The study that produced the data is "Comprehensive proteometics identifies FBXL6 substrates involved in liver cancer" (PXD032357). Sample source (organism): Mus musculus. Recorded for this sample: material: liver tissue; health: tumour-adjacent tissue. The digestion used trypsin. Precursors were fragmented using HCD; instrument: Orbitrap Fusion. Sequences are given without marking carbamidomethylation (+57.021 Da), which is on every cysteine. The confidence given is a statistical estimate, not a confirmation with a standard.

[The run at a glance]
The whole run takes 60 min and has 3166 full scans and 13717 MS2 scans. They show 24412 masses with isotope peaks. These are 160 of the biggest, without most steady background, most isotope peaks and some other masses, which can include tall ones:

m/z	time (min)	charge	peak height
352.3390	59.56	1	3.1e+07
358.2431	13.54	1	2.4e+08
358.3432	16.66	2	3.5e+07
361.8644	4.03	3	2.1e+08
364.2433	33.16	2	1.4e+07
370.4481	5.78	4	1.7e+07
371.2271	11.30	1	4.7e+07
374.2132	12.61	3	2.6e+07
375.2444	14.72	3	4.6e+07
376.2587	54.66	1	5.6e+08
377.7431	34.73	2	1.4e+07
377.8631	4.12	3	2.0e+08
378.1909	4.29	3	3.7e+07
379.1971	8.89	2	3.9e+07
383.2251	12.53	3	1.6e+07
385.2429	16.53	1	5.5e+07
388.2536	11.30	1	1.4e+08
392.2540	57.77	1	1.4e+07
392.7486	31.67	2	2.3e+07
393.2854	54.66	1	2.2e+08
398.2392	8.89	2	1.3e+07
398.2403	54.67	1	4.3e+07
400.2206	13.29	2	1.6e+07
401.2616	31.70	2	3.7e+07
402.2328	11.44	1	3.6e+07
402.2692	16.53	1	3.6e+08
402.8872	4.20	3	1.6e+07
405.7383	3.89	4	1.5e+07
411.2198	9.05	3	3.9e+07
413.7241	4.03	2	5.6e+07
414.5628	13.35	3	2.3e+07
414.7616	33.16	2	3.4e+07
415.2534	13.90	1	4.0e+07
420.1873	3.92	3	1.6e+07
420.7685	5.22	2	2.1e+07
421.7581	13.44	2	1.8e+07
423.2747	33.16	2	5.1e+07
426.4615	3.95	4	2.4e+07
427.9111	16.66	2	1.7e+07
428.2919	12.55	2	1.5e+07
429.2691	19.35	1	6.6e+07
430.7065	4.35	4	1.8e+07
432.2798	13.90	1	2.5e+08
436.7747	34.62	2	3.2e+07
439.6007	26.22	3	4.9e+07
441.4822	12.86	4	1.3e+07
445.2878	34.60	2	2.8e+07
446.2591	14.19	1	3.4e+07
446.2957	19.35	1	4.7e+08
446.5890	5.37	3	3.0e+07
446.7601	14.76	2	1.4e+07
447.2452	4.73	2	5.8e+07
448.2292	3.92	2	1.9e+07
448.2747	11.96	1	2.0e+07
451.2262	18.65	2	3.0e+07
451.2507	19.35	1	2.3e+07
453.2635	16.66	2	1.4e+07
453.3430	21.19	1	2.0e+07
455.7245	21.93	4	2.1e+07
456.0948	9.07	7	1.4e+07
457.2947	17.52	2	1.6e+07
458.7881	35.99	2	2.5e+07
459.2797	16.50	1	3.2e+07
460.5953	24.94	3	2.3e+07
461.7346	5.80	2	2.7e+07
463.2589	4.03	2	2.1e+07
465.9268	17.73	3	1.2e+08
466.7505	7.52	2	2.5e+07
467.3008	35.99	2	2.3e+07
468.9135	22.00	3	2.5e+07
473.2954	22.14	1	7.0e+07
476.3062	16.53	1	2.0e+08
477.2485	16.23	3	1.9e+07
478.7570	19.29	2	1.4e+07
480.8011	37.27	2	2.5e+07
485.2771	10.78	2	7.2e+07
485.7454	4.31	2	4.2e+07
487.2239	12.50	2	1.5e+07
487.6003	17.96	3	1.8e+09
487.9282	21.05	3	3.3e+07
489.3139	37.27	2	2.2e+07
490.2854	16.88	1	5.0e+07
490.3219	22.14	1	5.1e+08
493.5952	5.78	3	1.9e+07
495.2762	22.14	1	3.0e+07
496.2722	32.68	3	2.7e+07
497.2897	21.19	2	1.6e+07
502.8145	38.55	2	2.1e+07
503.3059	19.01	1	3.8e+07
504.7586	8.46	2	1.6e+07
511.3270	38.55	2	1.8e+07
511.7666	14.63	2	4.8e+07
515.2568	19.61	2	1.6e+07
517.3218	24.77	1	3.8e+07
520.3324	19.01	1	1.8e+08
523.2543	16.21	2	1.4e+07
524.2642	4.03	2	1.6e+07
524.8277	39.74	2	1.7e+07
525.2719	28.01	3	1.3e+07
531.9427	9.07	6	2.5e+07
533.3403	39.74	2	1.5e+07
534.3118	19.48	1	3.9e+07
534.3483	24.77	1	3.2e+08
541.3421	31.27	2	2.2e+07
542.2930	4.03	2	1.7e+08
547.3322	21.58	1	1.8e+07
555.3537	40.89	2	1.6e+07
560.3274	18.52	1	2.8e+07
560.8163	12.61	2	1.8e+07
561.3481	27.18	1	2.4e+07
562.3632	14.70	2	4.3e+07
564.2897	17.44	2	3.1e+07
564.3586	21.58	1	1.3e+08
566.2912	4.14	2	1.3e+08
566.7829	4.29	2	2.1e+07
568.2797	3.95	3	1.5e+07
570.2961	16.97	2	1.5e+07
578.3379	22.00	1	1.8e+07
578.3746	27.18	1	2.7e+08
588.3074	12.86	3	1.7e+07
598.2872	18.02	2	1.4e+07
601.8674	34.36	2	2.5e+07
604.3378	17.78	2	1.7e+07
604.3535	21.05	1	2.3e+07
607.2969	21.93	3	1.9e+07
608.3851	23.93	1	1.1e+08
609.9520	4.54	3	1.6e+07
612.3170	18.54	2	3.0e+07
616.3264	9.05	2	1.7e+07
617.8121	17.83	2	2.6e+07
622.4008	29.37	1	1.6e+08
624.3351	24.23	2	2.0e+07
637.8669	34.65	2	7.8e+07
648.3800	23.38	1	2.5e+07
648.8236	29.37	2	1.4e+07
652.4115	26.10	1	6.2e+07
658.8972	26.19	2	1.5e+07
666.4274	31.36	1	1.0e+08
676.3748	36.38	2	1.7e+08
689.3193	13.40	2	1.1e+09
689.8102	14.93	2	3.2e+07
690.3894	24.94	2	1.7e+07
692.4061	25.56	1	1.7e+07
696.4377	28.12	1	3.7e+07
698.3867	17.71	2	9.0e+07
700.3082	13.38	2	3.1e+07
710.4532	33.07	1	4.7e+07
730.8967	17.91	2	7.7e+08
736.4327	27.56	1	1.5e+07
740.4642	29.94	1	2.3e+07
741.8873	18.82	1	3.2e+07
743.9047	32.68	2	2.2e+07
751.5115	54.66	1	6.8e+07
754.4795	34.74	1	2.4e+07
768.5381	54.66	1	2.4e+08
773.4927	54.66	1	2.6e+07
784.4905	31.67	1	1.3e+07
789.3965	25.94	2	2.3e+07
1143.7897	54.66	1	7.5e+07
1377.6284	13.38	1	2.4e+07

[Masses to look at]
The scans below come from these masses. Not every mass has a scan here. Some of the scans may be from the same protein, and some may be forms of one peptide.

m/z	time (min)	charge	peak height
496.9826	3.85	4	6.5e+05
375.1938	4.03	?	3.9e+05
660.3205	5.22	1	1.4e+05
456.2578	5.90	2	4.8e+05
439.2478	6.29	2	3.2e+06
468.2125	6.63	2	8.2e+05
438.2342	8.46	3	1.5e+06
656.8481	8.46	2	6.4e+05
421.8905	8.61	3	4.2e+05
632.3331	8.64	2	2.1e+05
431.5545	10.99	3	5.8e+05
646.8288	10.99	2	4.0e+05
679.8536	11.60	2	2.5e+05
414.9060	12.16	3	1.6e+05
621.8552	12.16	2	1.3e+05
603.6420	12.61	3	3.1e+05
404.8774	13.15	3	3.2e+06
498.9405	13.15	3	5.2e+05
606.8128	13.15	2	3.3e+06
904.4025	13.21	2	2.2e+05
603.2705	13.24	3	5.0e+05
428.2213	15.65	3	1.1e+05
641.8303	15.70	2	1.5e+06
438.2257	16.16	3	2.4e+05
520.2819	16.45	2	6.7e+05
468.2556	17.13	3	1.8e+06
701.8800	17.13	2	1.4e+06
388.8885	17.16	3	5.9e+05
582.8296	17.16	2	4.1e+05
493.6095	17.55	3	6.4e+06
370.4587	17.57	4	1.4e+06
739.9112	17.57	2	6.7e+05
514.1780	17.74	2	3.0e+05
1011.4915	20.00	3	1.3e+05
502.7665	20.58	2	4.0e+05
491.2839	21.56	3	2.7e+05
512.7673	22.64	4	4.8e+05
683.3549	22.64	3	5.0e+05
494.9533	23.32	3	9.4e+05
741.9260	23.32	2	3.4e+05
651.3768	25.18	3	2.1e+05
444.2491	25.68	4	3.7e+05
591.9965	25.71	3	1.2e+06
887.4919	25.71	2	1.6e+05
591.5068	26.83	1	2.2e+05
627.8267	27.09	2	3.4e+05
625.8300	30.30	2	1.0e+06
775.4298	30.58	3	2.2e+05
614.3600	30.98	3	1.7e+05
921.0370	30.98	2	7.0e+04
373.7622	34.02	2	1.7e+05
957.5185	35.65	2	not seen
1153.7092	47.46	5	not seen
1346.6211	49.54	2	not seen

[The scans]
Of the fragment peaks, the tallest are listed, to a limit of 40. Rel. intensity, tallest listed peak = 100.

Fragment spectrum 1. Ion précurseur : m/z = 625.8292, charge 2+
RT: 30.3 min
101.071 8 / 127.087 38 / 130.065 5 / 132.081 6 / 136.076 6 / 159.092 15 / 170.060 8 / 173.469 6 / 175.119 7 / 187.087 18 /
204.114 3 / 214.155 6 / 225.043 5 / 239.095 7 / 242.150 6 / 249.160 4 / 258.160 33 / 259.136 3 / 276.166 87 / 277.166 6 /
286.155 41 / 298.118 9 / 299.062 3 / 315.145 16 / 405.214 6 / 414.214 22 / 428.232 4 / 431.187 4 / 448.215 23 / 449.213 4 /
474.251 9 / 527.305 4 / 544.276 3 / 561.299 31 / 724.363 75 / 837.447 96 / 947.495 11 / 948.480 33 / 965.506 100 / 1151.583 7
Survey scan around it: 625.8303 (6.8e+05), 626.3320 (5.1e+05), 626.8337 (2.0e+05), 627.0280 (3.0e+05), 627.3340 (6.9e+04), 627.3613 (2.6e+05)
Candidate: VWQLYIGDTR
Certainty: 0.99
Ion assignments: immonium Q 101.071 | immonium Y 136.076 | immonium W 159.092 | y_1 175.119 | internal-QL-CO 214.155 | internal-QL 242.150 | a_2 258.160 | y_2 276.166 | b_2 286.155 | internal-WQ 315.145 | internal-QLY 405.214 | b_3 414.214 | internal-WQL 428.232 | y_4-NH3 431.187 | y_4 448.215 | y_8-H2O++ 474.251 | y_5-NH3 544.276 | y_5 561.299 | y_6 724.363 | y_7 837.447 | y_8-H2O 947.495 | y_8-NH3 948.480 | y_8 965.506 | y_9 1151.583

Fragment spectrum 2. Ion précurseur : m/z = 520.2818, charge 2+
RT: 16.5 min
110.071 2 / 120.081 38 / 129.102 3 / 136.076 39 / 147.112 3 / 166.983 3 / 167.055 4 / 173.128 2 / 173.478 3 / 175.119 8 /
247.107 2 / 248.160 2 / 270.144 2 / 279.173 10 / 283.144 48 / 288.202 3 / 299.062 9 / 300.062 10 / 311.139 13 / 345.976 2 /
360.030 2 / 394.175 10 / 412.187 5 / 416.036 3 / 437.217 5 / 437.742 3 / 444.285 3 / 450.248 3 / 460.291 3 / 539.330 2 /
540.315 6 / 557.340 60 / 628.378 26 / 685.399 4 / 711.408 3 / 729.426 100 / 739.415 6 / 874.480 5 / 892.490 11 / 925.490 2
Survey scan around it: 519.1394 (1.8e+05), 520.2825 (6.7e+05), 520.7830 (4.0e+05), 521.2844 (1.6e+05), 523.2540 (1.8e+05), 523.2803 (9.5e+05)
Candidate: FYTAPTAIR
Certainty: 0.99
Ion assignments: immonium F 120.081 | immonium Y 136.076 | y_1 175.119 | internal-TAP 270.144 | y_5++ 279.173 | a_2 283.144 | y_2 288.202 | b_2 311.139 | b_3-H2O 394.175 | b_3 412.187 | y_8-H2O++ 437.742 | y_4 460.291 | y_5-H2O 539.330 | y_5-NH3 540.315 | y_5 557.340 | y_6 628.378 | y_7-H2O 711.408 | y_7 729.426 | y_8-H2O 874.480 | y_8 892.490

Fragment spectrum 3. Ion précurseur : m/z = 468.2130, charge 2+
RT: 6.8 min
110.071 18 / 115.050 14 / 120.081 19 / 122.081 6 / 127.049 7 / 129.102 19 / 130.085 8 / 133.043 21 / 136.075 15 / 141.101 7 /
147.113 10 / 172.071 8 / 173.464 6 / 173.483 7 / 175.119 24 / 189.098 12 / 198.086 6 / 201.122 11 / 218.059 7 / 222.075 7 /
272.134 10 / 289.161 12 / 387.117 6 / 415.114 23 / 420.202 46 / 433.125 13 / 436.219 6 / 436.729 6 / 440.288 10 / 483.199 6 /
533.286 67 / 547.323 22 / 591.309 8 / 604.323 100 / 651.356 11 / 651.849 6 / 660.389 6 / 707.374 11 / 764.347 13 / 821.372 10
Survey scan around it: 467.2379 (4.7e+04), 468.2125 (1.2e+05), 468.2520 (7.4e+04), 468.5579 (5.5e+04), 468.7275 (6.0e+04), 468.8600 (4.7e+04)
Candidate: GGGCALMNR
Certainty: 0.99
Ion assignments: b_2 115.050 | immonium C(cam) 133.043 | b_3 172.071 | y_1 175.119 | internal-GC 218.059 | y_2-NH3 272.134 | y_2 289.161 | y_3 420.202 | y_4 533.286 | y_5 604.323 | y_6 764.347 | y_7 821.372

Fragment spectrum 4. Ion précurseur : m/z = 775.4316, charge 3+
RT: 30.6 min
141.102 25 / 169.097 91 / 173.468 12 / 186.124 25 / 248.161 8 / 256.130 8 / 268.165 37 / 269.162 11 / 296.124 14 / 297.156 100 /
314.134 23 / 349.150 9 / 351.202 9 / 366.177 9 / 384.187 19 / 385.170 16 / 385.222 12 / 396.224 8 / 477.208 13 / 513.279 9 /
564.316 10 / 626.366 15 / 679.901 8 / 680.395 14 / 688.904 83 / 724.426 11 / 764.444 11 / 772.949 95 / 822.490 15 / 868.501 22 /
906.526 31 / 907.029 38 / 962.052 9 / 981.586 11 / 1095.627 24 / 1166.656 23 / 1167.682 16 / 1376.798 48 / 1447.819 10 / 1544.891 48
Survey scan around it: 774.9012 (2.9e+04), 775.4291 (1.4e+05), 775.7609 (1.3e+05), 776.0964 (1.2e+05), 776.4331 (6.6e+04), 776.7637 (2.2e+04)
Candidate: [Acetyl]-SSPAQPAVPAPLANLK[GG]IQHTK
Certainty: 0.99
Ion assignments: internal-PA-CO 141.102 | internal-PA 169.097 | y_2 248.161 | internal-SPA 256.130 | internal-PAV 268.165 | b_3-H2O 296.124 | internal-PAQ 297.156 | b_3 314.134 | internal-SPAQ 384.187 | b_4 385.170 | y_3 385.222 | internal-QPAV 396.224 | y_4 513.279 | internal-PAQPAV 564.316 | y_5 626.366 | y_11-H2O++ 679.901 | y_11-NH3++ 680.395 | y_11++ 688.904 | y_12++ 724.426 | y_13-NH3++ 764.444 | y_13++ 772.949 | y_14++ 822.490 | y_6 868.501 | y_16++ 906.526 | y_16++ isotope 907.029 | y_17-NH3++ 962.052 | y_7 981.586 | y_8 1095.627 | y_9 1166.656 | y_11 1376.798 | y_13 1544.891

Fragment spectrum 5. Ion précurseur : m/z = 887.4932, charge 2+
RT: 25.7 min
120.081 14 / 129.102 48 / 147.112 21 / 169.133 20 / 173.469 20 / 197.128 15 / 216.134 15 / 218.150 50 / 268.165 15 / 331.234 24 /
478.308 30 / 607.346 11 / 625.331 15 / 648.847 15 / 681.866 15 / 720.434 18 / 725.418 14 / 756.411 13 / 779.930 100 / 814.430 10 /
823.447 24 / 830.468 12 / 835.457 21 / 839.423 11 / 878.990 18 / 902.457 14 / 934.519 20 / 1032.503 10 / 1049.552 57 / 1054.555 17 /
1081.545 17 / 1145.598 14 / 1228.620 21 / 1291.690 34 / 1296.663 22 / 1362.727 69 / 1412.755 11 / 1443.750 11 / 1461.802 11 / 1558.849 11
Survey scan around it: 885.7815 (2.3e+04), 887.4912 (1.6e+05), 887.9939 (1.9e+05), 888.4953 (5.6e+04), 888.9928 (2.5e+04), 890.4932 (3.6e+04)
Candidate: KSPVAK[GG]DVDLEFLAK
Certainty: 0.99
Ion assignments: immonium F 120.081 | y_1-H2O 129.102 | y_1 147.112 | internal-PV-CO 169.133 | internal-PV 197.128 | b_2 216.134 | y_2 218.150 | internal-PVA 268.165 | y_3 331.234 | y_4 478.308 | y_5 607.346 | internal-PVAK[GG]D 625.331 | b_11++ 648.847 | y_11++ 681.866 | y_6 720.434 | y_13++ 779.930 | b_14++ 814.430 | y_14++ 823.447 | y_7 835.457 | prec-NH3++ 878.990 | y_8 934.519 | y_9 1049.552 | b_9 1054.555 | y_10 1291.690 | b_11 1296.663 | y_11 1362.727 | b_12 1443.750 | y_12 1461.802 | y_13 1558.849

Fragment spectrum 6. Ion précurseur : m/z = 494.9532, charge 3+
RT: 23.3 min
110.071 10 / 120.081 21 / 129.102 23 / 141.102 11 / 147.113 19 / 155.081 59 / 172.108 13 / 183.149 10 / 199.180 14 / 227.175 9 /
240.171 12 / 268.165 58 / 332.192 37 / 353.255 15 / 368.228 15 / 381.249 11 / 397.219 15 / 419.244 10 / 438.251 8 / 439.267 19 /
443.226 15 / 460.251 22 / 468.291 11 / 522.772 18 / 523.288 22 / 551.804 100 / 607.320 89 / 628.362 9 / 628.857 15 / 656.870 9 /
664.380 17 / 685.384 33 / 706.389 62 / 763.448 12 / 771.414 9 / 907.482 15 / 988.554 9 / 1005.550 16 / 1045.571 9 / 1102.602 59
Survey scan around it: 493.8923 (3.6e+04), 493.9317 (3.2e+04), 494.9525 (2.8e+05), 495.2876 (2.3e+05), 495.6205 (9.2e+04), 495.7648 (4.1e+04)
Candidate: IPGLPGK[GG]VFQGQK
Certainty: 0.99
Ion assignments: immonium F 120.081 | y_1-H2O 129.102 | y_1 147.113 | internal-PG 155.081 | a_2 183.149 | a_3 240.171 | b_3 268.165 | y_3 332.192 | a_4 353.255 | b_4 381.249 | internal-PGK[GG] 397.219 | y_4-NH3 443.226 | y_4 460.251 | y_9++ 551.804 | y_5 607.320 | internal-PGLPGK[GG] 664.380 | y_12++ 685.384 | y_6 706.389 | internal-PGK[GG]VFQ 771.414 | y_8 1005.550 | y_9 1102.602

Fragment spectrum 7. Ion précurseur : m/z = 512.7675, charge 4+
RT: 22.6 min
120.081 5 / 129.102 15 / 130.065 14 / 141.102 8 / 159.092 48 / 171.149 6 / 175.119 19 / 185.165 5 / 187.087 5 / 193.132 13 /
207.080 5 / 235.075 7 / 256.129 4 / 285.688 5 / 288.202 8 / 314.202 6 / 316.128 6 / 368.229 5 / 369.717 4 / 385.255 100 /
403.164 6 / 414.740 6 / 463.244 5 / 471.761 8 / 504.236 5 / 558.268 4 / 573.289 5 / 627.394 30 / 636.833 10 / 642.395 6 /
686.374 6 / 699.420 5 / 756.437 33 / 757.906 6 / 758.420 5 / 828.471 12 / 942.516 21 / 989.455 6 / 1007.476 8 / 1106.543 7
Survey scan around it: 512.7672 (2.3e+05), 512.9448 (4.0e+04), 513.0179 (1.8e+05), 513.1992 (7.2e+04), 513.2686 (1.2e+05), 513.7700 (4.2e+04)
Candidate: M[Oxidation]SSVLKDETVWEK[GG]PLR
Certainty: 0.99
Ion assignments: immonium W 159.092 | y_1 175.119 | y_3++ 193.132 | a_2 207.080 | b_2 235.075 | y_2 288.202 | y_4++ 314.202 | internal-WE 316.128 | y_3-NH3 368.229 | y_5-H2O++ 369.717 | y_3 385.255 | b_4-H2O 403.164 | y_6-NH3++ 463.244 | y_6++ 471.761 | b_9++ 504.236 | internal-WEK[GG] 558.268 | y_4 627.394 | y_5 756.437 | y_11++ 757.906 | y_6 942.516 | b_9-H2O 989.455 | b_9 1007.476 | b_10 1106.543

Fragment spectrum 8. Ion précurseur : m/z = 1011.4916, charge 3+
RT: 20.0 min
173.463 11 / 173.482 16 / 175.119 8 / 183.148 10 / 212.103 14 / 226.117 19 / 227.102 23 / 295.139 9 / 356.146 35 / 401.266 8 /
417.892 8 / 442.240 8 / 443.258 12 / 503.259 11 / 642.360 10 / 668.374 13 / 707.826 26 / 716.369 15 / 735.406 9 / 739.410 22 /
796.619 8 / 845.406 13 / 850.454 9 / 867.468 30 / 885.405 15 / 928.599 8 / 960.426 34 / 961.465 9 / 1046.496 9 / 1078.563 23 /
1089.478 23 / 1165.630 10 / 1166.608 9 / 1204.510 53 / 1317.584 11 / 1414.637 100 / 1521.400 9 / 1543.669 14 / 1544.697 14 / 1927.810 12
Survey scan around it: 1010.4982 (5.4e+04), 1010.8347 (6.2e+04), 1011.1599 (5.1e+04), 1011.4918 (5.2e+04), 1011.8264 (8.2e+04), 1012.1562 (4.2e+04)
Candidate: IAPQSLK[GG]AQPNPEEPIDEDENVQAER via the M+1 peak
Certainty: 0.85
Ion assignments: y_1 175.119 | internal-PN 212.103 | internal-PQ 226.117 | internal-PE 227.102 | internal-PEE 356.146 | internal-K[GG]AQ 442.240 | internal-SLK[GG] 443.258 | y_4 503.259 | internal-PQSLK[GG] 668.374 | y_12++ 707.826 | y_6 716.369 | internal-PQSLK[GG]A 739.410 | y_7 845.406 | y_15++ 885.405 | y_8 960.426 | y_9 1089.478 | y_10 1204.510 | y_11 1317.584 | y_12 1414.637 | y_13 1543.669

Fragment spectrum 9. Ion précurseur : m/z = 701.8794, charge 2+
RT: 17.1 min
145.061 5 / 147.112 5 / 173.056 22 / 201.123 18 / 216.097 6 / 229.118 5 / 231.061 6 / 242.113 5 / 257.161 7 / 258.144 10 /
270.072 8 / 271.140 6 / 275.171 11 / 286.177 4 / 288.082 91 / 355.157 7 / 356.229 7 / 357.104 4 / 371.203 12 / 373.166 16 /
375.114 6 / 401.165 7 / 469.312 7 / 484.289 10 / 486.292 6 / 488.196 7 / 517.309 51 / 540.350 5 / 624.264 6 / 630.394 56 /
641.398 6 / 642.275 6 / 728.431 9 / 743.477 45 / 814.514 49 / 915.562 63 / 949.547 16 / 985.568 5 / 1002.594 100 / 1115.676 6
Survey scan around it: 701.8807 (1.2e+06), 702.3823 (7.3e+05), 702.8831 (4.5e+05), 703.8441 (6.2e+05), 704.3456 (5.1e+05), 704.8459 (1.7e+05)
Candidate: GDDLSTAILK[GG]QK
Certainty: 0.99
Ion assignments: a_2 145.061 | y_1 147.112 | b_2 173.056 | internal-LS 201.123 | internal-DL 229.118 | internal-DD 231.061 | y_2-H2O 257.161 | y_2-NH3 258.144 | b_3-H2O 270.072 | y_2 275.171 | internal-TAI 286.177 | b_3 288.082 | internal-LK[GG] 356.229 | internal-K[GG]Q 371.203 | b_4 401.165 | internal-ILK[GG] 469.312 | internal-LK[GG]Q 484.289 | b_5 488.196 | y_3 517.309 | internal-AILK[GG] 540.350 | y_4 630.394 | b_7-H2O 642.275 | y_5 743.477 | y_6 814.514 | y_7 915.562 | y_8-NH3 985.568 | y_8 1002.594 | y_9 1115.676

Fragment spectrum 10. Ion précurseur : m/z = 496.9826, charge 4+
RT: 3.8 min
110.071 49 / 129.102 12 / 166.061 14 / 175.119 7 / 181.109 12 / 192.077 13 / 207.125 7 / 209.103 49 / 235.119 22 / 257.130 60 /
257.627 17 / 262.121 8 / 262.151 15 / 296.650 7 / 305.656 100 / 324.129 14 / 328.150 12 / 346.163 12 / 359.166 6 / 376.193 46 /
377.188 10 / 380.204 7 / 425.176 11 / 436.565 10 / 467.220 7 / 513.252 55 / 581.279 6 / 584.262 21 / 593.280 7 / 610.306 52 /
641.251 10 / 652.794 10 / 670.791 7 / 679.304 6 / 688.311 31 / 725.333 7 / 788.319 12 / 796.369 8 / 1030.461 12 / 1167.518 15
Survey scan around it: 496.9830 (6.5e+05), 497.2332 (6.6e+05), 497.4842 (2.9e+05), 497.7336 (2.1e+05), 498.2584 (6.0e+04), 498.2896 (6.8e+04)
Candidate: AHHK[GG]FSETHADPHNSR
Certainty: 0.99
Ion assignments: immonium H 110.071 | y_1 175.119 | a_2 181.109 | internal-PH-CO 207.125 | b_2 209.103 | internal-PH 235.119 | y_4++ 257.130 | y_2 262.151 | y_5-H2O++ 296.650 | y_5++ 305.656 | internal-HAD 324.129 | b_3-H2O 328.150 | b_3 346.163 | y_3-NH3 359.166 | y_3 376.193 | internal-HK[GG] 380.204 | internal-THAD 425.176 | y_8++ 467.220 | y_4 513.252 | y_5-NH3 593.280 | y_5 610.306 | b_11-H2O++ 679.304 | b_11++ 688.311 | y_6 725.333 | y_7 796.369

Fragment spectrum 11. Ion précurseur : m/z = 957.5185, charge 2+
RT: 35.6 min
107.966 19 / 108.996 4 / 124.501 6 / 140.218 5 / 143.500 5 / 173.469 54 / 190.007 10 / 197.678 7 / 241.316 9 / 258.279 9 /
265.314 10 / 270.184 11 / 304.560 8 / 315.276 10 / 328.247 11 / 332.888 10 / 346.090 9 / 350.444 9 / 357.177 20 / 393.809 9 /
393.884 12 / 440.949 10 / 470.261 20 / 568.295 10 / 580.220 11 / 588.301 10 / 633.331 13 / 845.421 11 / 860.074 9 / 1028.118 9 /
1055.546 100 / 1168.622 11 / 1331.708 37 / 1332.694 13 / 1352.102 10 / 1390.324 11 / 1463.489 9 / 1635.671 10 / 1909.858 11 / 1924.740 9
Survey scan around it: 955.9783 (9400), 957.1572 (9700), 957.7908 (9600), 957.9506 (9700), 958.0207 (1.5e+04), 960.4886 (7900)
Candidate: LDQLIYIPLPDEK[GG]SR
Certainty: 0.99
Ion assignments: b_3 357.177 | b_4 470.261 | y_4 633.331 | y_6 845.421 | y_8 1055.546 | y_9 1168.622 | y_10 1331.708

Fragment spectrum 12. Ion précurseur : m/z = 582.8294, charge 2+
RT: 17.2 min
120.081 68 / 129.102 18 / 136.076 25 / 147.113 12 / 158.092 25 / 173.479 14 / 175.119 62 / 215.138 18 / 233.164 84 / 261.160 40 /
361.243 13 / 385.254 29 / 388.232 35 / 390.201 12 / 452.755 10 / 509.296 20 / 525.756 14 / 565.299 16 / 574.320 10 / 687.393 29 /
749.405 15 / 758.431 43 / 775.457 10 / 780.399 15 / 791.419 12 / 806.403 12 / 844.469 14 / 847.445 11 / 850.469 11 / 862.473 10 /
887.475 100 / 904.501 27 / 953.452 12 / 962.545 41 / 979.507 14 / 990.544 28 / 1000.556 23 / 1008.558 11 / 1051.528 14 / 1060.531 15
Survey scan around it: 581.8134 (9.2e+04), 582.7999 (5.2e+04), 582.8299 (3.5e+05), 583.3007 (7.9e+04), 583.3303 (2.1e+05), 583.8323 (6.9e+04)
Candidate: FLEAYRPIR
Certainty: 0.99
Ion assignments: immonium F 120.081 | immonium Y 136.076 | y_1-NH3 158.092 | y_1 175.119 | a_2 233.164 | b_2 261.160 | y_3 385.254 | y_6++ 388.232 | b_3 390.201 | y_7++ 452.755 | y_8++ 509.296 | prec-NH3++ 574.320 | y_5-NH3 687.393 | y_6-NH3 758.431 | y_6 775.457 | b_6 780.399 | y_7-NH3 887.475 | y_7 904.501 | a_8 962.545 | b_8 990.544 | y_8-NH3 1000.556

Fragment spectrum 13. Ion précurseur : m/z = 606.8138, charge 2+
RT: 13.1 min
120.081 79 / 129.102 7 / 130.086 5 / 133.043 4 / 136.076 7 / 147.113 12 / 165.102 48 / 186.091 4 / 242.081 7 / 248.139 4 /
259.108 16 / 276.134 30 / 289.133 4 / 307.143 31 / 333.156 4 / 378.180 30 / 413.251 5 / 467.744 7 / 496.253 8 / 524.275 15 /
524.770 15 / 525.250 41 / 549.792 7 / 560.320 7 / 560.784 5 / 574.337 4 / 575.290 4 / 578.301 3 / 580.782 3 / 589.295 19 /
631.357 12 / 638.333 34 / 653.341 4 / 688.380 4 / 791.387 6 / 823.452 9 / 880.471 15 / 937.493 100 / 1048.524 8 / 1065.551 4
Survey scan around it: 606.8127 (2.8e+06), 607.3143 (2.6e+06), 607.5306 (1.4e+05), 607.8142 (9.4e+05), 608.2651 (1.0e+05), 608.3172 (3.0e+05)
Candidate: FQGK[GG]LFACK
Certainty: 0.99
Ion assignments: immonium F 120.081 | y_1-H2O 129.102 | y_1-NH3 130.086 | immonium C(cam) 133.043 | y_1 147.113 | a_2 248.139 | b_2-NH3 259.108 | b_2 276.134 | y_2-H2O 289.133 | y_2 307.143 | b_3 333.156 | y_3 378.180 | internal-GK[GG]L 413.251 | y_8-NH3++ 524.770 | y_4 525.250 | internal-GK[GG]LF 560.320 | internal-K[GG]LFA 574.337 | b_4 575.290 | y_5 638.333 | b_5 688.380 | y_6 880.471 | y_7 937.493 | y_8-NH3 1048.524 | y_8 1065.551

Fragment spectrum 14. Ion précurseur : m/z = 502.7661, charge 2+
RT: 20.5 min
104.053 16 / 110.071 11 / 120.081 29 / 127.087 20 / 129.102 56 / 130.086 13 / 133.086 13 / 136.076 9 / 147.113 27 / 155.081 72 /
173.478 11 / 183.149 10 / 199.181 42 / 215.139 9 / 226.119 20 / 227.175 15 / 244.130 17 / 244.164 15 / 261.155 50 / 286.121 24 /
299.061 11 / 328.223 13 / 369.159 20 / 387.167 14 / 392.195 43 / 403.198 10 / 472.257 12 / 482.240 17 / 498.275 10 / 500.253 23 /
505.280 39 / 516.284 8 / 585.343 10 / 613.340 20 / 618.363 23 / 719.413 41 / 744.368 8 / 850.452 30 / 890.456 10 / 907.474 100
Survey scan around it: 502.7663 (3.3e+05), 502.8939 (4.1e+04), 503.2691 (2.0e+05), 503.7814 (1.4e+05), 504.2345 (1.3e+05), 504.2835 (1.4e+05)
Candidate: PGMTLLMNK
Certainty: 0.99
Ion assignments: immonium M 104.053 | a_2 127.087 | y_1-H2O 129.102 | y_1-NH3 130.086 | y_1 147.113 | b_2 155.081 | internal-LL-CO 199.181 | internal-TL 215.139 | internal-LL 227.175 | y_2-NH3 244.130 | y_2 261.155 | b_3 286.121 | internal-TLL 328.223 | b_4-H2O 369.159 | b_4 387.167 | y_3 392.195 | internal-GMTL 403.198 | a_5 472.257 | b_5-H2O 482.240 | b_5 500.253 | y_4 505.280 | a_6 585.343 | b_6 613.340 | y_5 618.363 | y_6 719.413 | y_7 850.452 | y_8 907.474

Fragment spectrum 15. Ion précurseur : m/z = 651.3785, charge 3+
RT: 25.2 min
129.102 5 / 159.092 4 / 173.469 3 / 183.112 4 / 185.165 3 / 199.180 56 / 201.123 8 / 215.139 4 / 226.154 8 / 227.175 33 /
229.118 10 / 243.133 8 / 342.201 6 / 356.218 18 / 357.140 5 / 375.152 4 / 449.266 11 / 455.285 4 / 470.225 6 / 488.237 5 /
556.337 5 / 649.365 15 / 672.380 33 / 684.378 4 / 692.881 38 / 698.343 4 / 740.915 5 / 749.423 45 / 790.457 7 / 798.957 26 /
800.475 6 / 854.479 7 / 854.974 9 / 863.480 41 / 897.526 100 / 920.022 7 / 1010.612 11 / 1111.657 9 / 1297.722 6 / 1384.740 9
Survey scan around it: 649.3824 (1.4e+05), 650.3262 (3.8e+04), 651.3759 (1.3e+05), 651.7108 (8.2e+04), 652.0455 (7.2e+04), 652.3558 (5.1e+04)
Candidate: LLEVLSGETLPKPTK[GG]GR
Certainty: 0.98
Ion assignments: internal-LS-H2O 183.112 | a_2 199.180 | internal-LS 201.123 | internal-TL 215.139 | internal-PK 226.154 | b_2 227.175 | internal-EV 229.118 | internal-LE 243.133 | internal-LEV 342.201 | b_3 356.218 | internal-SGET 375.152 | y_7++ 449.266 | b_4 455.285 | y_9++ 556.337 | y_11++ 649.365 | y_5 672.380 | y_12++ 692.881 | y_13-NH3++ 740.915 | y_13++ 749.423 | y_14++ 798.957 | y_6 800.475 | y_15-H2O++ 854.479 | y_15-H2O++ isotope 854.974 | y_15++ 863.480 | y_7 897.526 | y_16++ 920.022 | y_8 1010.612 | y_9 1111.657 | y_11 1297.722

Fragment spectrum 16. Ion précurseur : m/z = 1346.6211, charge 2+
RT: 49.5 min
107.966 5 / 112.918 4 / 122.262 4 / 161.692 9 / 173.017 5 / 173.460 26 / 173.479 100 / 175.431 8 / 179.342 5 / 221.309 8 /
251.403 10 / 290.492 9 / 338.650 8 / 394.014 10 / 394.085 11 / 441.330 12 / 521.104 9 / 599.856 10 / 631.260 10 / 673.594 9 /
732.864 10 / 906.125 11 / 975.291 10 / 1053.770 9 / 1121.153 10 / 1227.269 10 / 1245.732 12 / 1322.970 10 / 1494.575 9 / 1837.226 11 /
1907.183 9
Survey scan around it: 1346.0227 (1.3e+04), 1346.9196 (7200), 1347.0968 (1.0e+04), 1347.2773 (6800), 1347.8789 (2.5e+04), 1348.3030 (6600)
Candidate: unknown

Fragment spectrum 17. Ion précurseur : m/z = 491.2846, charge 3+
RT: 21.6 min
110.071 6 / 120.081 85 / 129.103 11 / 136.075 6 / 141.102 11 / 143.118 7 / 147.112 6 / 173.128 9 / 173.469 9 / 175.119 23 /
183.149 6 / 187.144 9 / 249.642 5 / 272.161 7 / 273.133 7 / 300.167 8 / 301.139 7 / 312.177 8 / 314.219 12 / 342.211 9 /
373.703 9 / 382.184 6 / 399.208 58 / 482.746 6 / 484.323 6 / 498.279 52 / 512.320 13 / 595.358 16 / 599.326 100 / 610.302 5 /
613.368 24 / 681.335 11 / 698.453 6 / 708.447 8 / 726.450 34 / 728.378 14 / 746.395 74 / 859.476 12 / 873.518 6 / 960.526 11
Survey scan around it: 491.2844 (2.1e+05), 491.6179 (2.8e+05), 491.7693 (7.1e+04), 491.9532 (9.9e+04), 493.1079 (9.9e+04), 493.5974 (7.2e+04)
Candidate: K[GG]VGITLFTVSHR
Certainty: 0.99
Ion assignments: immonium H 110.071 | immonium F 120.081 | y_1 175.119 | y_4++ 249.642 | internal-GIT 272.161 | y_5++ 300.167 | y_2 312.177 | a_2 314.219 | b_2 342.211 | y_6++ 373.703 | y_3-NH3 382.184 | y_3 399.208 | a_4 484.323 | y_4 498.279 | b_4 512.320 | b_5-H2O 595.358 | y_5 599.326 | b_5 613.368 | a_6 698.453 | b_6-H2O 708.447 | b_6 726.450 | y_6-H2O 728.378 | y_6 746.395 | y_7 859.476 | b_7 873.518 | y_8 960.526

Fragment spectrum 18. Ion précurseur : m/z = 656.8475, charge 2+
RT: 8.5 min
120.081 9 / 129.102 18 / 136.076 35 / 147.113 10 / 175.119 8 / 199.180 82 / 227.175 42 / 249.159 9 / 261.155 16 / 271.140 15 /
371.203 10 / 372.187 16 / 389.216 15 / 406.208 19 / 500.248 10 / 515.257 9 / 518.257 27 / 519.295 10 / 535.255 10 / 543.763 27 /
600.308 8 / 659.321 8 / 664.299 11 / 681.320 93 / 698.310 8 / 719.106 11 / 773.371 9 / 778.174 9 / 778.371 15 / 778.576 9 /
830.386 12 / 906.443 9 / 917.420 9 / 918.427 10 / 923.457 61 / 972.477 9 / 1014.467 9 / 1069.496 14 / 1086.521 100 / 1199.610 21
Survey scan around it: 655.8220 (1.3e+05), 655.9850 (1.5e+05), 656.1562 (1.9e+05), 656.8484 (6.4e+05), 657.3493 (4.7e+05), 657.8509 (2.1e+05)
Candidate: ILYK[GG]YEQNK
Certainty: 0.99
Ion assignments: y_1-H2O 129.102 | immonium Y 136.076 | y_1 147.113 | a_2 199.180 | b_2 227.175 | y_2 261.155 | y_3-H2O 371.203 | y_3-NH3 372.187 | y_3 389.216 | internal-YK[GG] 406.208 | y_4-H2O 500.248 | y_4 518.257 | internal-LYK[GG] 519.295 | y_7-NH3++ 535.255 | y_7++ 543.763 | y_8++ 600.308 | y_5-NH3 664.299 | y_5 681.320 | internal-YK[GG]YE 698.310 | y_6 923.457 | y_7-NH3 1069.496 | y_7 1086.521 | y_8 1199.610

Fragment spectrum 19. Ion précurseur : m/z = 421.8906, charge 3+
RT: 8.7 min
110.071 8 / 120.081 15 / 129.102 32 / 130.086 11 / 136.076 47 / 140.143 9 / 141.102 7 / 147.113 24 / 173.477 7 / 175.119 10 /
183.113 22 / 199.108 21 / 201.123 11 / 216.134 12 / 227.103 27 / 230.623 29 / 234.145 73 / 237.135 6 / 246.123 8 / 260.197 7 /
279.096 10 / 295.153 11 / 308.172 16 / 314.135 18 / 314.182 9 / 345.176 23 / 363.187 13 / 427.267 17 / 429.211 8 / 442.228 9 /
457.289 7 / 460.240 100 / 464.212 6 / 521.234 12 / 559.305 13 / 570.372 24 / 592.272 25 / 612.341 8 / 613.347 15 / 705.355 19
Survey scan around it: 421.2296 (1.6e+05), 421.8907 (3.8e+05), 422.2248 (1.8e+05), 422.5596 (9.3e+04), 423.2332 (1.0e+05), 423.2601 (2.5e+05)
Candidate: YDK[GG]AIVPESK
Certainty: 0.99
Ion assignments: y_1-H2O 129.102 | y_1-NH3 130.086 | immonium Y 136.076 | y_1 147.113 | internal-PE-CO 199.108 | y_2-H2O 216.134 | internal-PE 227.103 | y_4++ 230.623 | y_2 234.145 | b_2 279.096 | internal-PES 314.135 | internal-K[GG]A 314.182 | y_3-H2O 345.176 | y_3 363.187 | internal-K[GG]AI 427.267 | internal-DK[GG]A 429.211 | y_4-H2O 442.228 | y_4 460.240 | b_3 521.234 | y_5 559.305 | b_4 592.272 | b_5 705.355

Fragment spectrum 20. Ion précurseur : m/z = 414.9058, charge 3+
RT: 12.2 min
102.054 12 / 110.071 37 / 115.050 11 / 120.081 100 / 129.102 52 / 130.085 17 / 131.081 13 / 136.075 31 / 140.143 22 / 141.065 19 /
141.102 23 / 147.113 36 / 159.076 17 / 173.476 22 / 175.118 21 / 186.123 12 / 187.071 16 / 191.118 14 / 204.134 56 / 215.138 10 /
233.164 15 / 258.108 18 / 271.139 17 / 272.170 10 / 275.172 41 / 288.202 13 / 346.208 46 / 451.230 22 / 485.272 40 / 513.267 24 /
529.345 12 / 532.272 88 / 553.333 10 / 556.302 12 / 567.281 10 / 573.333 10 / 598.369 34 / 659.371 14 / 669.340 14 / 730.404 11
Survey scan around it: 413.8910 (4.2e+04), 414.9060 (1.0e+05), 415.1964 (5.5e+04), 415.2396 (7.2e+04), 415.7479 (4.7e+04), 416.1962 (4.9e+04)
Candidate: LK[GG]ELIGEAAGK
Certainty: 0.99
Ion assignments: immonium E 102.054 | y_1-H2O 129.102 | y_1-NH3 130.085 | y_1 147.113 | y_2-H2O 186.123 | y_2 204.134 | internal-GEA 258.108 | y_3 275.172 | y_4 346.208 | b_3 485.272 | y_6 532.272

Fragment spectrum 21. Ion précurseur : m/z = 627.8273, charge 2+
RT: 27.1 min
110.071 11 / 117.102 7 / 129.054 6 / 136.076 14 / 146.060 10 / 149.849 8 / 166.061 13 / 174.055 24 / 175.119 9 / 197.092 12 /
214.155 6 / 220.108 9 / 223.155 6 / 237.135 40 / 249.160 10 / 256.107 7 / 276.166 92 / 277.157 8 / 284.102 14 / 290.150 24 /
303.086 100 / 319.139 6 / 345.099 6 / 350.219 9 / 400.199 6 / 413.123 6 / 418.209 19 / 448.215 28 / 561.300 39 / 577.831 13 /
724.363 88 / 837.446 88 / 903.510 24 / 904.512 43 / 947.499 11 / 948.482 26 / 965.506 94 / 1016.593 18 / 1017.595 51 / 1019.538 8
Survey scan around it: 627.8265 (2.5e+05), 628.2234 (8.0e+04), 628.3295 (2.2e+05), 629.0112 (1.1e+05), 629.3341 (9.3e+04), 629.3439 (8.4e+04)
Compared with scan 1, the neutral mass is about 4.00 Da heavier. Shared peaks include scan 1's y_1, y_2, y_4, y_5, y_6, y_7 and y_8. Shifted by that mass: that scan's b_2 to 290.150, b_3 to 418.209.
Candidate: VW[Trp->Kynurenin]QLYIGDTR
Certainty: 0.90
Ion assignments: immonium Y 136.076 | y_1 175.119 | internal-LY-CO 249.160 | y_2 276.166 | internal-LY 277.157 | b_2 290.150 | internal-W[Trp->Kynurenin]Q 319.139 | b_3-H2O 400.199 | b_3 418.209 | y_4 448.215 | y_5 561.300 | y_6 724.363 | y_7 837.446 | y_8-H2O 947.499 | y_8-NH3 948.482 | y_8 965.506

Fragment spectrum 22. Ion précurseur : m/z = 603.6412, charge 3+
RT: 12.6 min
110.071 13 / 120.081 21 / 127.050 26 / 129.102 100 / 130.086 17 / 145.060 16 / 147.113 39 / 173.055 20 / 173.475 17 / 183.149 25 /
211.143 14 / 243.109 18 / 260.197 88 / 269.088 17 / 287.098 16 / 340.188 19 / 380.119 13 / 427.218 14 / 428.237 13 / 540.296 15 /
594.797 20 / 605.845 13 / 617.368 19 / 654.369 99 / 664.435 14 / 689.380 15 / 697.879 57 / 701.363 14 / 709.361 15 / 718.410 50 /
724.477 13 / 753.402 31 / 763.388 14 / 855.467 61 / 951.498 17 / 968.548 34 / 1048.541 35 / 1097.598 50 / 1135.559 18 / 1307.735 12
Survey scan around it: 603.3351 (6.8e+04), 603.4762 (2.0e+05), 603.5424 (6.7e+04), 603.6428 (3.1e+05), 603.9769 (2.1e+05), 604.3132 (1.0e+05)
Candidate: GDNQSPIELHTK[GG]DIK
Certainty: 0.99
Ion assignments: immonium H 110.071 | y_1-H2O 129.102 | y_1-NH3 130.086 | a_2 145.060 | y_1 147.113 | b_2 173.055 | internal-PI-CO 183.149 | internal-PI 211.143 | internal-NQ 243.109 | y_2 260.197 | b_3-H2O 269.088 | b_3 287.098 | internal-PIE 340.188 | internal-SPIE 427.218 | y_6++ 428.237 | y_8-H2O++ 540.296 | y_9++ 605.845 | y_4 617.368 | y_10++ 654.369 | y_11-NH3++ 689.380 | y_11++ 697.879 | y_5 718.410 | y_12-NH3++ 753.402 | y_6 855.467 | y_7 968.548 | y_8 1097.598 | y_10 1307.735

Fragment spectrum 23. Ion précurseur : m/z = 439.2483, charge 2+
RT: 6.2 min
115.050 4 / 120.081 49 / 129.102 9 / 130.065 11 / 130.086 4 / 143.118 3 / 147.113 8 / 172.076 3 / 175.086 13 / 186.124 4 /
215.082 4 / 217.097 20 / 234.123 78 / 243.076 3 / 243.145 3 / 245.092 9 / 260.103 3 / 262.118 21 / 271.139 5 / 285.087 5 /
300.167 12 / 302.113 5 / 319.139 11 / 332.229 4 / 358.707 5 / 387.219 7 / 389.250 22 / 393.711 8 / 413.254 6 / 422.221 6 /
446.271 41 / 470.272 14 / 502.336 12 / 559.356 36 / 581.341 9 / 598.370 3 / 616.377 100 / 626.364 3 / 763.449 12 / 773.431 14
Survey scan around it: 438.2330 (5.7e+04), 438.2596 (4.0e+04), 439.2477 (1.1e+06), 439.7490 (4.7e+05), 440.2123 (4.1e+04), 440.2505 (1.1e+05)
Candidate: NFGLGK[GG]K
Certainty: 0.99
Ion assignments: immonium F 120.081 | y_1-H2O 129.102 | y_1-NH3 130.086 | y_1 147.113 | a_2 234.123 | b_2-NH3 245.092 | b_2 262.118 | internal-GK[GG] 300.167 | b_3-NH3 302.113 | b_3 319.139 | y_2 389.250 | y_3 446.271 | internal-GLGK[GG] 470.272 | y_4 559.356 | y_5 616.377 | y_6 763.449

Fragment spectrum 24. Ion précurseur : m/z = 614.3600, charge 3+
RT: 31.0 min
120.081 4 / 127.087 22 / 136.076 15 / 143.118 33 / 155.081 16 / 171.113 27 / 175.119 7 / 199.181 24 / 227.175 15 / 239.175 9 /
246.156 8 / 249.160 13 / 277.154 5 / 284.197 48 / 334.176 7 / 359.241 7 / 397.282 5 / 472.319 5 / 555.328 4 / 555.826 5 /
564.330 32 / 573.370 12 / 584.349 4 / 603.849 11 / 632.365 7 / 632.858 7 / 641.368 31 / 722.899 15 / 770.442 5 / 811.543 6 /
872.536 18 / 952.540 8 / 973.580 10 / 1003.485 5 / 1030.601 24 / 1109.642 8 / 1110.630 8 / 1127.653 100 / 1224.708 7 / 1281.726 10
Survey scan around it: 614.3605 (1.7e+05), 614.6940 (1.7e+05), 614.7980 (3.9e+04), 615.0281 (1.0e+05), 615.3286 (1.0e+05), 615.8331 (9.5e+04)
Candidate: GILLYGPPGTGK[GG]TLIAR
Certainty: 0.99
Ion assignments: internal-GP-CO 127.087 | immonium Y 136.076 | a_2 143.118 | internal-GP 155.081 | b_2 171.113 | y_1 175.119 | internal-IL-CO 199.181 | internal-IL 227.175 | y_2 246.156 | internal-LY-CO 249.160 | internal-LY 277.154 | b_3 284.197 | internal-LYG 334.176 | y_3 359.241 | b_4 397.282 | y_10-H2O++ 555.328 | y_10-H2O++ isotope 555.826 | y_10++ 564.330 | y_5 573.370 | y_11-H2O++ 603.849 | y_12-H2O++ 632.365 | y_12-NH3++ 632.858 | y_12++ 641.368 | y_13++ 722.899 | y_14-H2O++ 770.442 | y_7 872.536 | y_8 973.580 | y_9 1030.601 | y_10-H2O 1109.642 | y_10-NH3 1110.630 | y_10 1127.653 | y_11 1224.708 | y_12 1281.726

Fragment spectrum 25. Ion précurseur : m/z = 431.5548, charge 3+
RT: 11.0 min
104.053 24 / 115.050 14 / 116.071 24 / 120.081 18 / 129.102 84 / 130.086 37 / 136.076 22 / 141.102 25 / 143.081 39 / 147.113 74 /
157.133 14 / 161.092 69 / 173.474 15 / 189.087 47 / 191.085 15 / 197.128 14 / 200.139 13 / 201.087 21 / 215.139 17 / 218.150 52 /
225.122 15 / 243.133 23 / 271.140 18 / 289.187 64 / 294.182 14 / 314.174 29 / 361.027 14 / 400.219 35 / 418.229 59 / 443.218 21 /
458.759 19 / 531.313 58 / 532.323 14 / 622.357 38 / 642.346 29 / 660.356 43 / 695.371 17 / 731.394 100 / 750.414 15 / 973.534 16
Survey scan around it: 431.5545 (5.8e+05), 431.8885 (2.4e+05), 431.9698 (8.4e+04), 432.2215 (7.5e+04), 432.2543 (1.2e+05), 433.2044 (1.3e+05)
Candidate: TSMK[GG]AELEAAK
Certainty: 0.99
Ion assignments: immonium M 104.053 | y_1-H2O 129.102 | y_1-NH3 130.086 | internal-AA 143.081 | y_1 147.113 | a_2 161.092 | b_2 189.087 | y_2-H2O 200.139 | internal-AE 201.087 | internal-EL-CO 215.139 | y_2 218.150 | internal-EL-H2O 225.122 | internal-EL 243.133 | y_3 289.187 | internal-AEL 314.174 | y_4-H2O 400.219 | y_4 418.229 | y_5 531.313 | y_6-H2O 642.346 | y_6 660.356 | y_7 731.394 | y_8 973.534

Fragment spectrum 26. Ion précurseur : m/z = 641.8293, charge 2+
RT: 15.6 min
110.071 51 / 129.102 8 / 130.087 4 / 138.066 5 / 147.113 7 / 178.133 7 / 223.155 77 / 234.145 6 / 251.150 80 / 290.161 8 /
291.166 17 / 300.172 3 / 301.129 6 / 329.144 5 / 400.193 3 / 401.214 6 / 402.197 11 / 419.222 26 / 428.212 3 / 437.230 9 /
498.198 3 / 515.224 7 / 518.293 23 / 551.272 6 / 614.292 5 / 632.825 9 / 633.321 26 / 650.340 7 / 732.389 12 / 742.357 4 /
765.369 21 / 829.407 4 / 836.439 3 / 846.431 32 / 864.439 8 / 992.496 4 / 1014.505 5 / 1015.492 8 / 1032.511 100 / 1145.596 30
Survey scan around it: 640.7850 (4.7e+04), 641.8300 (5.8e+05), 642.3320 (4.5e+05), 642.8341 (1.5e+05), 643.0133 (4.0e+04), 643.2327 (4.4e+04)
Candidate: HLWNVDVQGSK
Certainty: 0.99
Ion assignments: immonium H 110.071 | y_1-H2O 129.102 | y_1-NH3 130.087 | y_1 147.113 | a_2 223.155 | y_2 234.145 | b_2 251.150 | y_3 291.166 | internal-LW 300.172 | internal-WN 301.129 | internal-NVD 329.144 | y_4-H2O 401.214 | y_4-NH3 402.197 | y_4 419.222 | internal-NVDV 428.212 | b_3 437.230 | internal-WNVD 515.224 | y_5 518.293 | b_4 551.272 | prec-H2O++ 632.825 | y_6 633.321 | b_5 650.340 | y_7 732.389 | b_6 765.369 | y_8-NH3 829.407 | a_7 836.439 | y_8 846.431 | b_7 864.439 | b_8 992.496 | y_9-H2O 1014.505 | y_9-NH3 1015.492 | y_9 1032.511 | y_10 1145.596

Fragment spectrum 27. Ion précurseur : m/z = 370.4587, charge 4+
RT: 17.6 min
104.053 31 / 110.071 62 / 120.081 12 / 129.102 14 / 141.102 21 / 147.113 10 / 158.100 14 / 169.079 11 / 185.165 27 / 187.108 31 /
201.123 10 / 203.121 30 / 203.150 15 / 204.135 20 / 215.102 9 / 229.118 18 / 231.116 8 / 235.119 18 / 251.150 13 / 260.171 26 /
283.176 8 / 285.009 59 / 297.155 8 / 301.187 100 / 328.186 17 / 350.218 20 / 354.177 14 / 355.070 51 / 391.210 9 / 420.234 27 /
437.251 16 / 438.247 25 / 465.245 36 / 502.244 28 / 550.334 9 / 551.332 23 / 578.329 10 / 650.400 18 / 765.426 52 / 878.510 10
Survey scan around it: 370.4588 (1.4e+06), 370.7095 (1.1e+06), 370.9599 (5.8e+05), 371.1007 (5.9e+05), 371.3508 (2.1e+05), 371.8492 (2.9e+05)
Candidate: K[GG]QMVIDVLHPGK
Certainty: 0.99
Ion assignments: immonium M 104.053 | immonium H 110.071 | y_1-H2O 129.102 | y_1 147.113 | y_2-NH3 187.108 | internal-ID-CO 201.123 | internal-MV-CO 203.121 | y_2 204.135 | internal-DV 215.102 | internal-ID 229.118 | internal-MV 231.116 | internal-HP 235.119 | internal-LH 251.150 | y_3-H2O 283.176 | y_3 301.187 | internal-VID 328.186 | internal-VLH 350.218 | b_2-NH3 354.177 | y_4-H2O 420.234 | y_4 438.247 | internal-DVLH 465.245 | b_3 502.244 | y_5 551.332 | y_6 650.400 | y_7 765.426 | y_8 878.510

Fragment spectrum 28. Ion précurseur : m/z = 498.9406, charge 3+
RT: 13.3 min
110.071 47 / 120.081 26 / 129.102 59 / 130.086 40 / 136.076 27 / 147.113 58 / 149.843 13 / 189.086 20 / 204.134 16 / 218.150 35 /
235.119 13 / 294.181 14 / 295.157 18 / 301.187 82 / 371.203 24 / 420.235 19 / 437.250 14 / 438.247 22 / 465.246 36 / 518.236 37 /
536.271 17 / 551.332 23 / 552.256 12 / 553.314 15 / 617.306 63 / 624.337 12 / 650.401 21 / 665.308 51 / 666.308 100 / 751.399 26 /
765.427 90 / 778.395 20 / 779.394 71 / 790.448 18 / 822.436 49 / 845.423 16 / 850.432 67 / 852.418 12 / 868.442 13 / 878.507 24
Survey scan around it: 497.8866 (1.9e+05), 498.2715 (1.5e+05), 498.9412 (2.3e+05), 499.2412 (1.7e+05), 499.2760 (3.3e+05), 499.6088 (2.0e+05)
Against scan 27, the neutral mass is about 15.99 Da heavier. Recurring here: that scan's y_1, y_2, y_3, y_4, y_5, y_6, y_7 and y_8. Moved by the same mass: scan 27's b_3 to 518.236.
Candidate: K[GG]QM[Oxidation]VIDVLHPGK
Certainty: 0.99
Ion assignments: immonium H 110.071 | y_1-H2O 129.102 | y_1-NH3 130.086 | y_1 147.113 | y_2 204.134 | internal-HP 235.119 | y_3 301.187 | b_2 371.203 | y_4-H2O 420.235 | y_4 438.247 | internal-DVLH 465.246 | b_3 518.236 | y_5 551.332 | b_4 617.306 | y_6 650.401 | y_7 765.427 | b_6 845.423 | y_8 878.507

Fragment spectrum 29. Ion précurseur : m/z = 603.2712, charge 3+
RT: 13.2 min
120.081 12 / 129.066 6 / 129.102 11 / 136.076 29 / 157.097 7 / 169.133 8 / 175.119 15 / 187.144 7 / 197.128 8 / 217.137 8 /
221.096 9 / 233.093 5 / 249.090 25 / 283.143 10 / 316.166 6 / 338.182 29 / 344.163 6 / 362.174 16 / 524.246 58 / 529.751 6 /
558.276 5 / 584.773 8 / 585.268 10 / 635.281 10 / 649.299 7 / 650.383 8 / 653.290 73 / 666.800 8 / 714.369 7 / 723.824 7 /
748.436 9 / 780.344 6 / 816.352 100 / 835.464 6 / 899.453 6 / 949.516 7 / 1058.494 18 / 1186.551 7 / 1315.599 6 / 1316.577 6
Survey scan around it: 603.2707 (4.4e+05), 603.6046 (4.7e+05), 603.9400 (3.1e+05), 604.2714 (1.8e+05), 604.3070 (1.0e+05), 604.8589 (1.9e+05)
Candidate: M[Oxidation]TIMEQK[GG]YEGEYR
Certainty: 0.99
Ion assignments: immonium Y 136.076 | y_1 175.119 | a_2 221.096 | b_2 249.090 | y_2 338.182 | b_3-H2O 344.163 | b_3 362.174 | y_4 524.246 | y_7++ 529.751 | y_8-H2O++ 584.773 | y_8-NH3++ 585.268 | y_5-H2O 635.281 | y_9-H2O++ 649.299 | y_5 653.290 | y_10++ 723.824 | y_6 816.352 | y_7 1058.494 | y_8 1186.551 | y_9 1315.599

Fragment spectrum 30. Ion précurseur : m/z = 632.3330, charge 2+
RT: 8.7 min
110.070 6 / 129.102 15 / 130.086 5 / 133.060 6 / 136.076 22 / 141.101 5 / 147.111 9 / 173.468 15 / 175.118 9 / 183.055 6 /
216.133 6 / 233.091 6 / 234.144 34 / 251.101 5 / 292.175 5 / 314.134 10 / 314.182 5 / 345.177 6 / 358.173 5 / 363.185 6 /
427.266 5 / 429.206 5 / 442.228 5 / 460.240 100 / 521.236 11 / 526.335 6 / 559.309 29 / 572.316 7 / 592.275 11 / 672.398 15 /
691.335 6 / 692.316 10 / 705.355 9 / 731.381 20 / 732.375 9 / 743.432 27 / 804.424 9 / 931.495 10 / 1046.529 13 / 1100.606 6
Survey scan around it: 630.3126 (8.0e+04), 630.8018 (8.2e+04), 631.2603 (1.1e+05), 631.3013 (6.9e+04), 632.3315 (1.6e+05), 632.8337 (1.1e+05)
The same neutral mass as scan 19, at another charge and at about the same time. Recurring here: scan 19's b_3, b_4, b_5, y_1, y_2, y_3, y_4 and y_5.
Candidate: YDK[GG]AIVPESK
Certainty: 0.99
Ion assignments: y_1-H2O 129.102 | y_1-NH3 130.086 | immonium Y 136.076 | y_1 147.111 | y_2-H2O 216.133 | y_2 234.144 | a_2 251.101 | internal-PES 314.134 | internal-K[GG]A 314.182 | y_3-H2O 345.177 | internal-DK[GG] 358.173 | y_3 363.185 | internal-K[GG]AI 427.266 | y_4-H2O 442.228 | y_4 460.240 | b_3 521.236 | internal-K[GG]AIV 526.335 | y_5 559.309 | b_4 592.275 | y_6 672.398 | b_5 705.355 | y_7 743.432 | b_6 804.424 | y_9 1100.606

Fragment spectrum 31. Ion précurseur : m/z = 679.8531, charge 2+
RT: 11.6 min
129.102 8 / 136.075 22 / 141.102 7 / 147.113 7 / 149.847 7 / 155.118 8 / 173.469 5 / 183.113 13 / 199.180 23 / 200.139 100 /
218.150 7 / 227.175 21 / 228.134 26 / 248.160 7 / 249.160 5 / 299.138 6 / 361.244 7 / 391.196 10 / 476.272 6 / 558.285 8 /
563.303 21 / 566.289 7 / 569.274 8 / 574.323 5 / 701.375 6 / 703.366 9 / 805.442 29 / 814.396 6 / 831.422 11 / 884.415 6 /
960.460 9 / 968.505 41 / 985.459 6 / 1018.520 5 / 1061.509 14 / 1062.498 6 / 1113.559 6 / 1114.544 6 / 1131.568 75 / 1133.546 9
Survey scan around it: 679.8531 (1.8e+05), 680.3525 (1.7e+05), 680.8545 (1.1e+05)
Candidate: NIYYK[GG]SDLTK
Certainty: 0.99
Ion assignments: y_1-H2O 129.102 | immonium Y 136.075 | y_1 147.113 | a_2 200.139 | b_2 228.134 | y_2 248.160 | y_3 361.244 | b_3 391.196 | y_4 476.272 | internal-K[GG]SDL 558.285 | y_5 563.303 | y_8++ 566.289 | internal-YYK[GG] 569.274 | y_6 805.442 | y_7 968.505 | y_8-H2O 1113.559 | y_8-NH3 1114.544 | y_8 1131.568

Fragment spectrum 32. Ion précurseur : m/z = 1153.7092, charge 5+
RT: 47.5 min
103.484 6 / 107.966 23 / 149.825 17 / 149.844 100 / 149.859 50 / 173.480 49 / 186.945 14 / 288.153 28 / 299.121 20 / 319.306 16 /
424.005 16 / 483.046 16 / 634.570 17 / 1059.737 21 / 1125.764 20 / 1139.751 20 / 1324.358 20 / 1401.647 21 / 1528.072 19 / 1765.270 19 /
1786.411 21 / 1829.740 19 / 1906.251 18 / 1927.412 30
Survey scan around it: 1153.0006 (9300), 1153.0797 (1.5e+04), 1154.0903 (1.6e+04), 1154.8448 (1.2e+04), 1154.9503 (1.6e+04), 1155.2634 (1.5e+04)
Candidate: none found

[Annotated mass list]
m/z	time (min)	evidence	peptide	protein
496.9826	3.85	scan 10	AHHK[GG]FSETHADPHNSR	Scd1 (or a close relative)
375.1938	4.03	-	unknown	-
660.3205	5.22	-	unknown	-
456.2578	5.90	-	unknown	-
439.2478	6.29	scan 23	NFGLGK[GG]K	Cyp2d10 (or a close relative)
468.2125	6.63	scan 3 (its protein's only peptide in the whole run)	GGGCALMNR	Dus3l (rests on one peptide)
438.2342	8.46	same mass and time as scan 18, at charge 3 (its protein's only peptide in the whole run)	ILYK[GG]YEQNK	Gna11 (rests on one peptide)
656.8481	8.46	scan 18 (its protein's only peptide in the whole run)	ILYK[GG]YEQNK	Gna11 (rests on one peptide)
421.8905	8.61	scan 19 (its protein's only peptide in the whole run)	YDK[GG]AIVPESK	Plpp3 (rests on one peptide)
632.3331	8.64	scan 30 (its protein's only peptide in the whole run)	YDK[GG]AIVPESK	Plpp3 (rests on one peptide)
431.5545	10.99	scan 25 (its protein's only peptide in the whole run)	TSMK[GG]AELEAAK	Slc22a27 (rests on one peptide)
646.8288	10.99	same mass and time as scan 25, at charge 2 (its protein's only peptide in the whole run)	TSMK[GG]AELEAAK	Slc22a27 (rests on one peptide)
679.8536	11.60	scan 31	NIYYK[GG]SDLTK	Gnmt
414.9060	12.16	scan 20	LK[GG]ELIGEAAGK	Asl
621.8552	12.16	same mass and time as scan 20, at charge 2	LK[GG]ELIGEAAGK	Asl
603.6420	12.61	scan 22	GDNQSPIELHTK[GG]DIK	Ca3
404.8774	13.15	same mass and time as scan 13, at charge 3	FQGK[GG]LFACK	Hgd
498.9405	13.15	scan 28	K[GG]QM[Oxidation]VIDVLHPGK	Rps24
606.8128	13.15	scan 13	FQGK[GG]LFACK	Hgd
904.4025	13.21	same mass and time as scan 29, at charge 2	M[Oxidation]TIMEQK[GG]YEGEYR	Abcd3
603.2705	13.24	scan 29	M[Oxidation]TIMEQK[GG]YEGEYR	Abcd3
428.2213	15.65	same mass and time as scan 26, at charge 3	HLWNVDVQGSK	Asl
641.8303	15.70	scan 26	HLWNVDVQGSK	Asl
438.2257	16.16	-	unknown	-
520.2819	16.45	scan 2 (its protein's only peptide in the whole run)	FYTAPTAIR	Acss2 (rests on one peptide)
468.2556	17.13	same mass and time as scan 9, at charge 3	GDDLSTAILK[GG]QK	Vcp
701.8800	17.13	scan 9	GDDLSTAILK[GG]QK	Vcp
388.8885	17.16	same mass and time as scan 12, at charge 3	FLEAYRPIR	Vcp
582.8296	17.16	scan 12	FLEAYRPIR	Vcp
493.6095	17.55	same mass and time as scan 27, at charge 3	K[GG]QMVIDVLHPGK	Rps24
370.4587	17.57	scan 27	K[GG]QMVIDVLHPGK	Rps24
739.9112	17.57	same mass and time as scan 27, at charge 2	K[GG]QMVIDVLHPGK	Rps24
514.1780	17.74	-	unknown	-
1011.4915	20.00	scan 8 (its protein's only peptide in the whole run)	IAPQSLK[GG]AQPNPEEPIDEDENVQAER via the M+1 peak	Abca6 (rests on one peptide)
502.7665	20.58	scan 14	PGMTLLMNK	Ddt
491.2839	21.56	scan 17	K[GG]VGITLFTVSHR	Abcd3
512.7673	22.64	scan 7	M[Oxidation]SSVLKDETVWEK[GG]PLR	Cyp2d10 (or a close relative)
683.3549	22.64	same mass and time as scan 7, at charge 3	M[Oxidation]SSVLKDETVWEK[GG]PLR	Cyp2d10 (or a close relative)
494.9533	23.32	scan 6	IPGLPGK[GG]VFQGQK	Cyp2d10
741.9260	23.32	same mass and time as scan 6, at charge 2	IPGLPGK[GG]VFQGQK	Cyp2d10
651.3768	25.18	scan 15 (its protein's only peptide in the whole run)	LLEVLSGETLPKPTK[GG]GR	Sptbn2 (rests on one peptide)
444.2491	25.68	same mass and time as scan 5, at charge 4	KSPVAK[GG]DVDLEFLAK	Vcp
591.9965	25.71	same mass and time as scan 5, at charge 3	KSPVAK[GG]DVDLEFLAK	Vcp
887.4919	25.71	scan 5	KSPVAK[GG]DVDLEFLAK	Vcp
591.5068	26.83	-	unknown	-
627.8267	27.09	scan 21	VW[Trp->Kynurenin]QLYIGDTR	Gnmt
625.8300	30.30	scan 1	VWQLYIGDTR	Gnmt
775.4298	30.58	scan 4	[Acetyl]-SSPAQPAVPAPLANLK[GG]IQHTK	Aldh1a7
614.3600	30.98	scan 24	GILLYGPPGTGK[GG]TLIAR	Vcp
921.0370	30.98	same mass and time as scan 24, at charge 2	GILLYGPPGTGK[GG]TLIAR	Vcp
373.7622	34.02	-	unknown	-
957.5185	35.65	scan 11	LDQLIYIPLPDEK[GG]SR	Vcp
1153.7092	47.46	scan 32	unknown	-
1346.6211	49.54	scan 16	unknown	-

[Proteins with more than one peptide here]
- Scans 1, 21 and 31: 2 peptides of Glycine N-methyltransferase (Gnmt, Q9QXF8). These scans cover residues 30-39 and 192-201 of its 293 residues.
- Scans 5, 9, 11, 12 and 24: 5 peptides of Transitional endoplasmic reticulum ATPase (Vcp, Q01853). These scans cover residues 9-20, 139-147, 240-256, 639-653 and 663-677 of its 806 residues.
- Scans 6, 7 and 23: 3 peptides of Cytochrome P450 2D10 (Cyp2d10, P24456). These scans cover residues 144-150, 236-248 and 402-417 of its 504 residues. 2 of the peptides could also come from a close relative.
- Scans 17 and 29: 2 peptides of ATP-binding cassette sub-family D member 3 (Abcd3, P55096). These scans cover residues 254-266 and 615-626 of its 659 residues.
- Scans 20 and 26: 2 peptides of Argininosuccinate lyase (Asl, Q91YI0). These scans cover residues 33-43 and 96-106 of its 464 residues.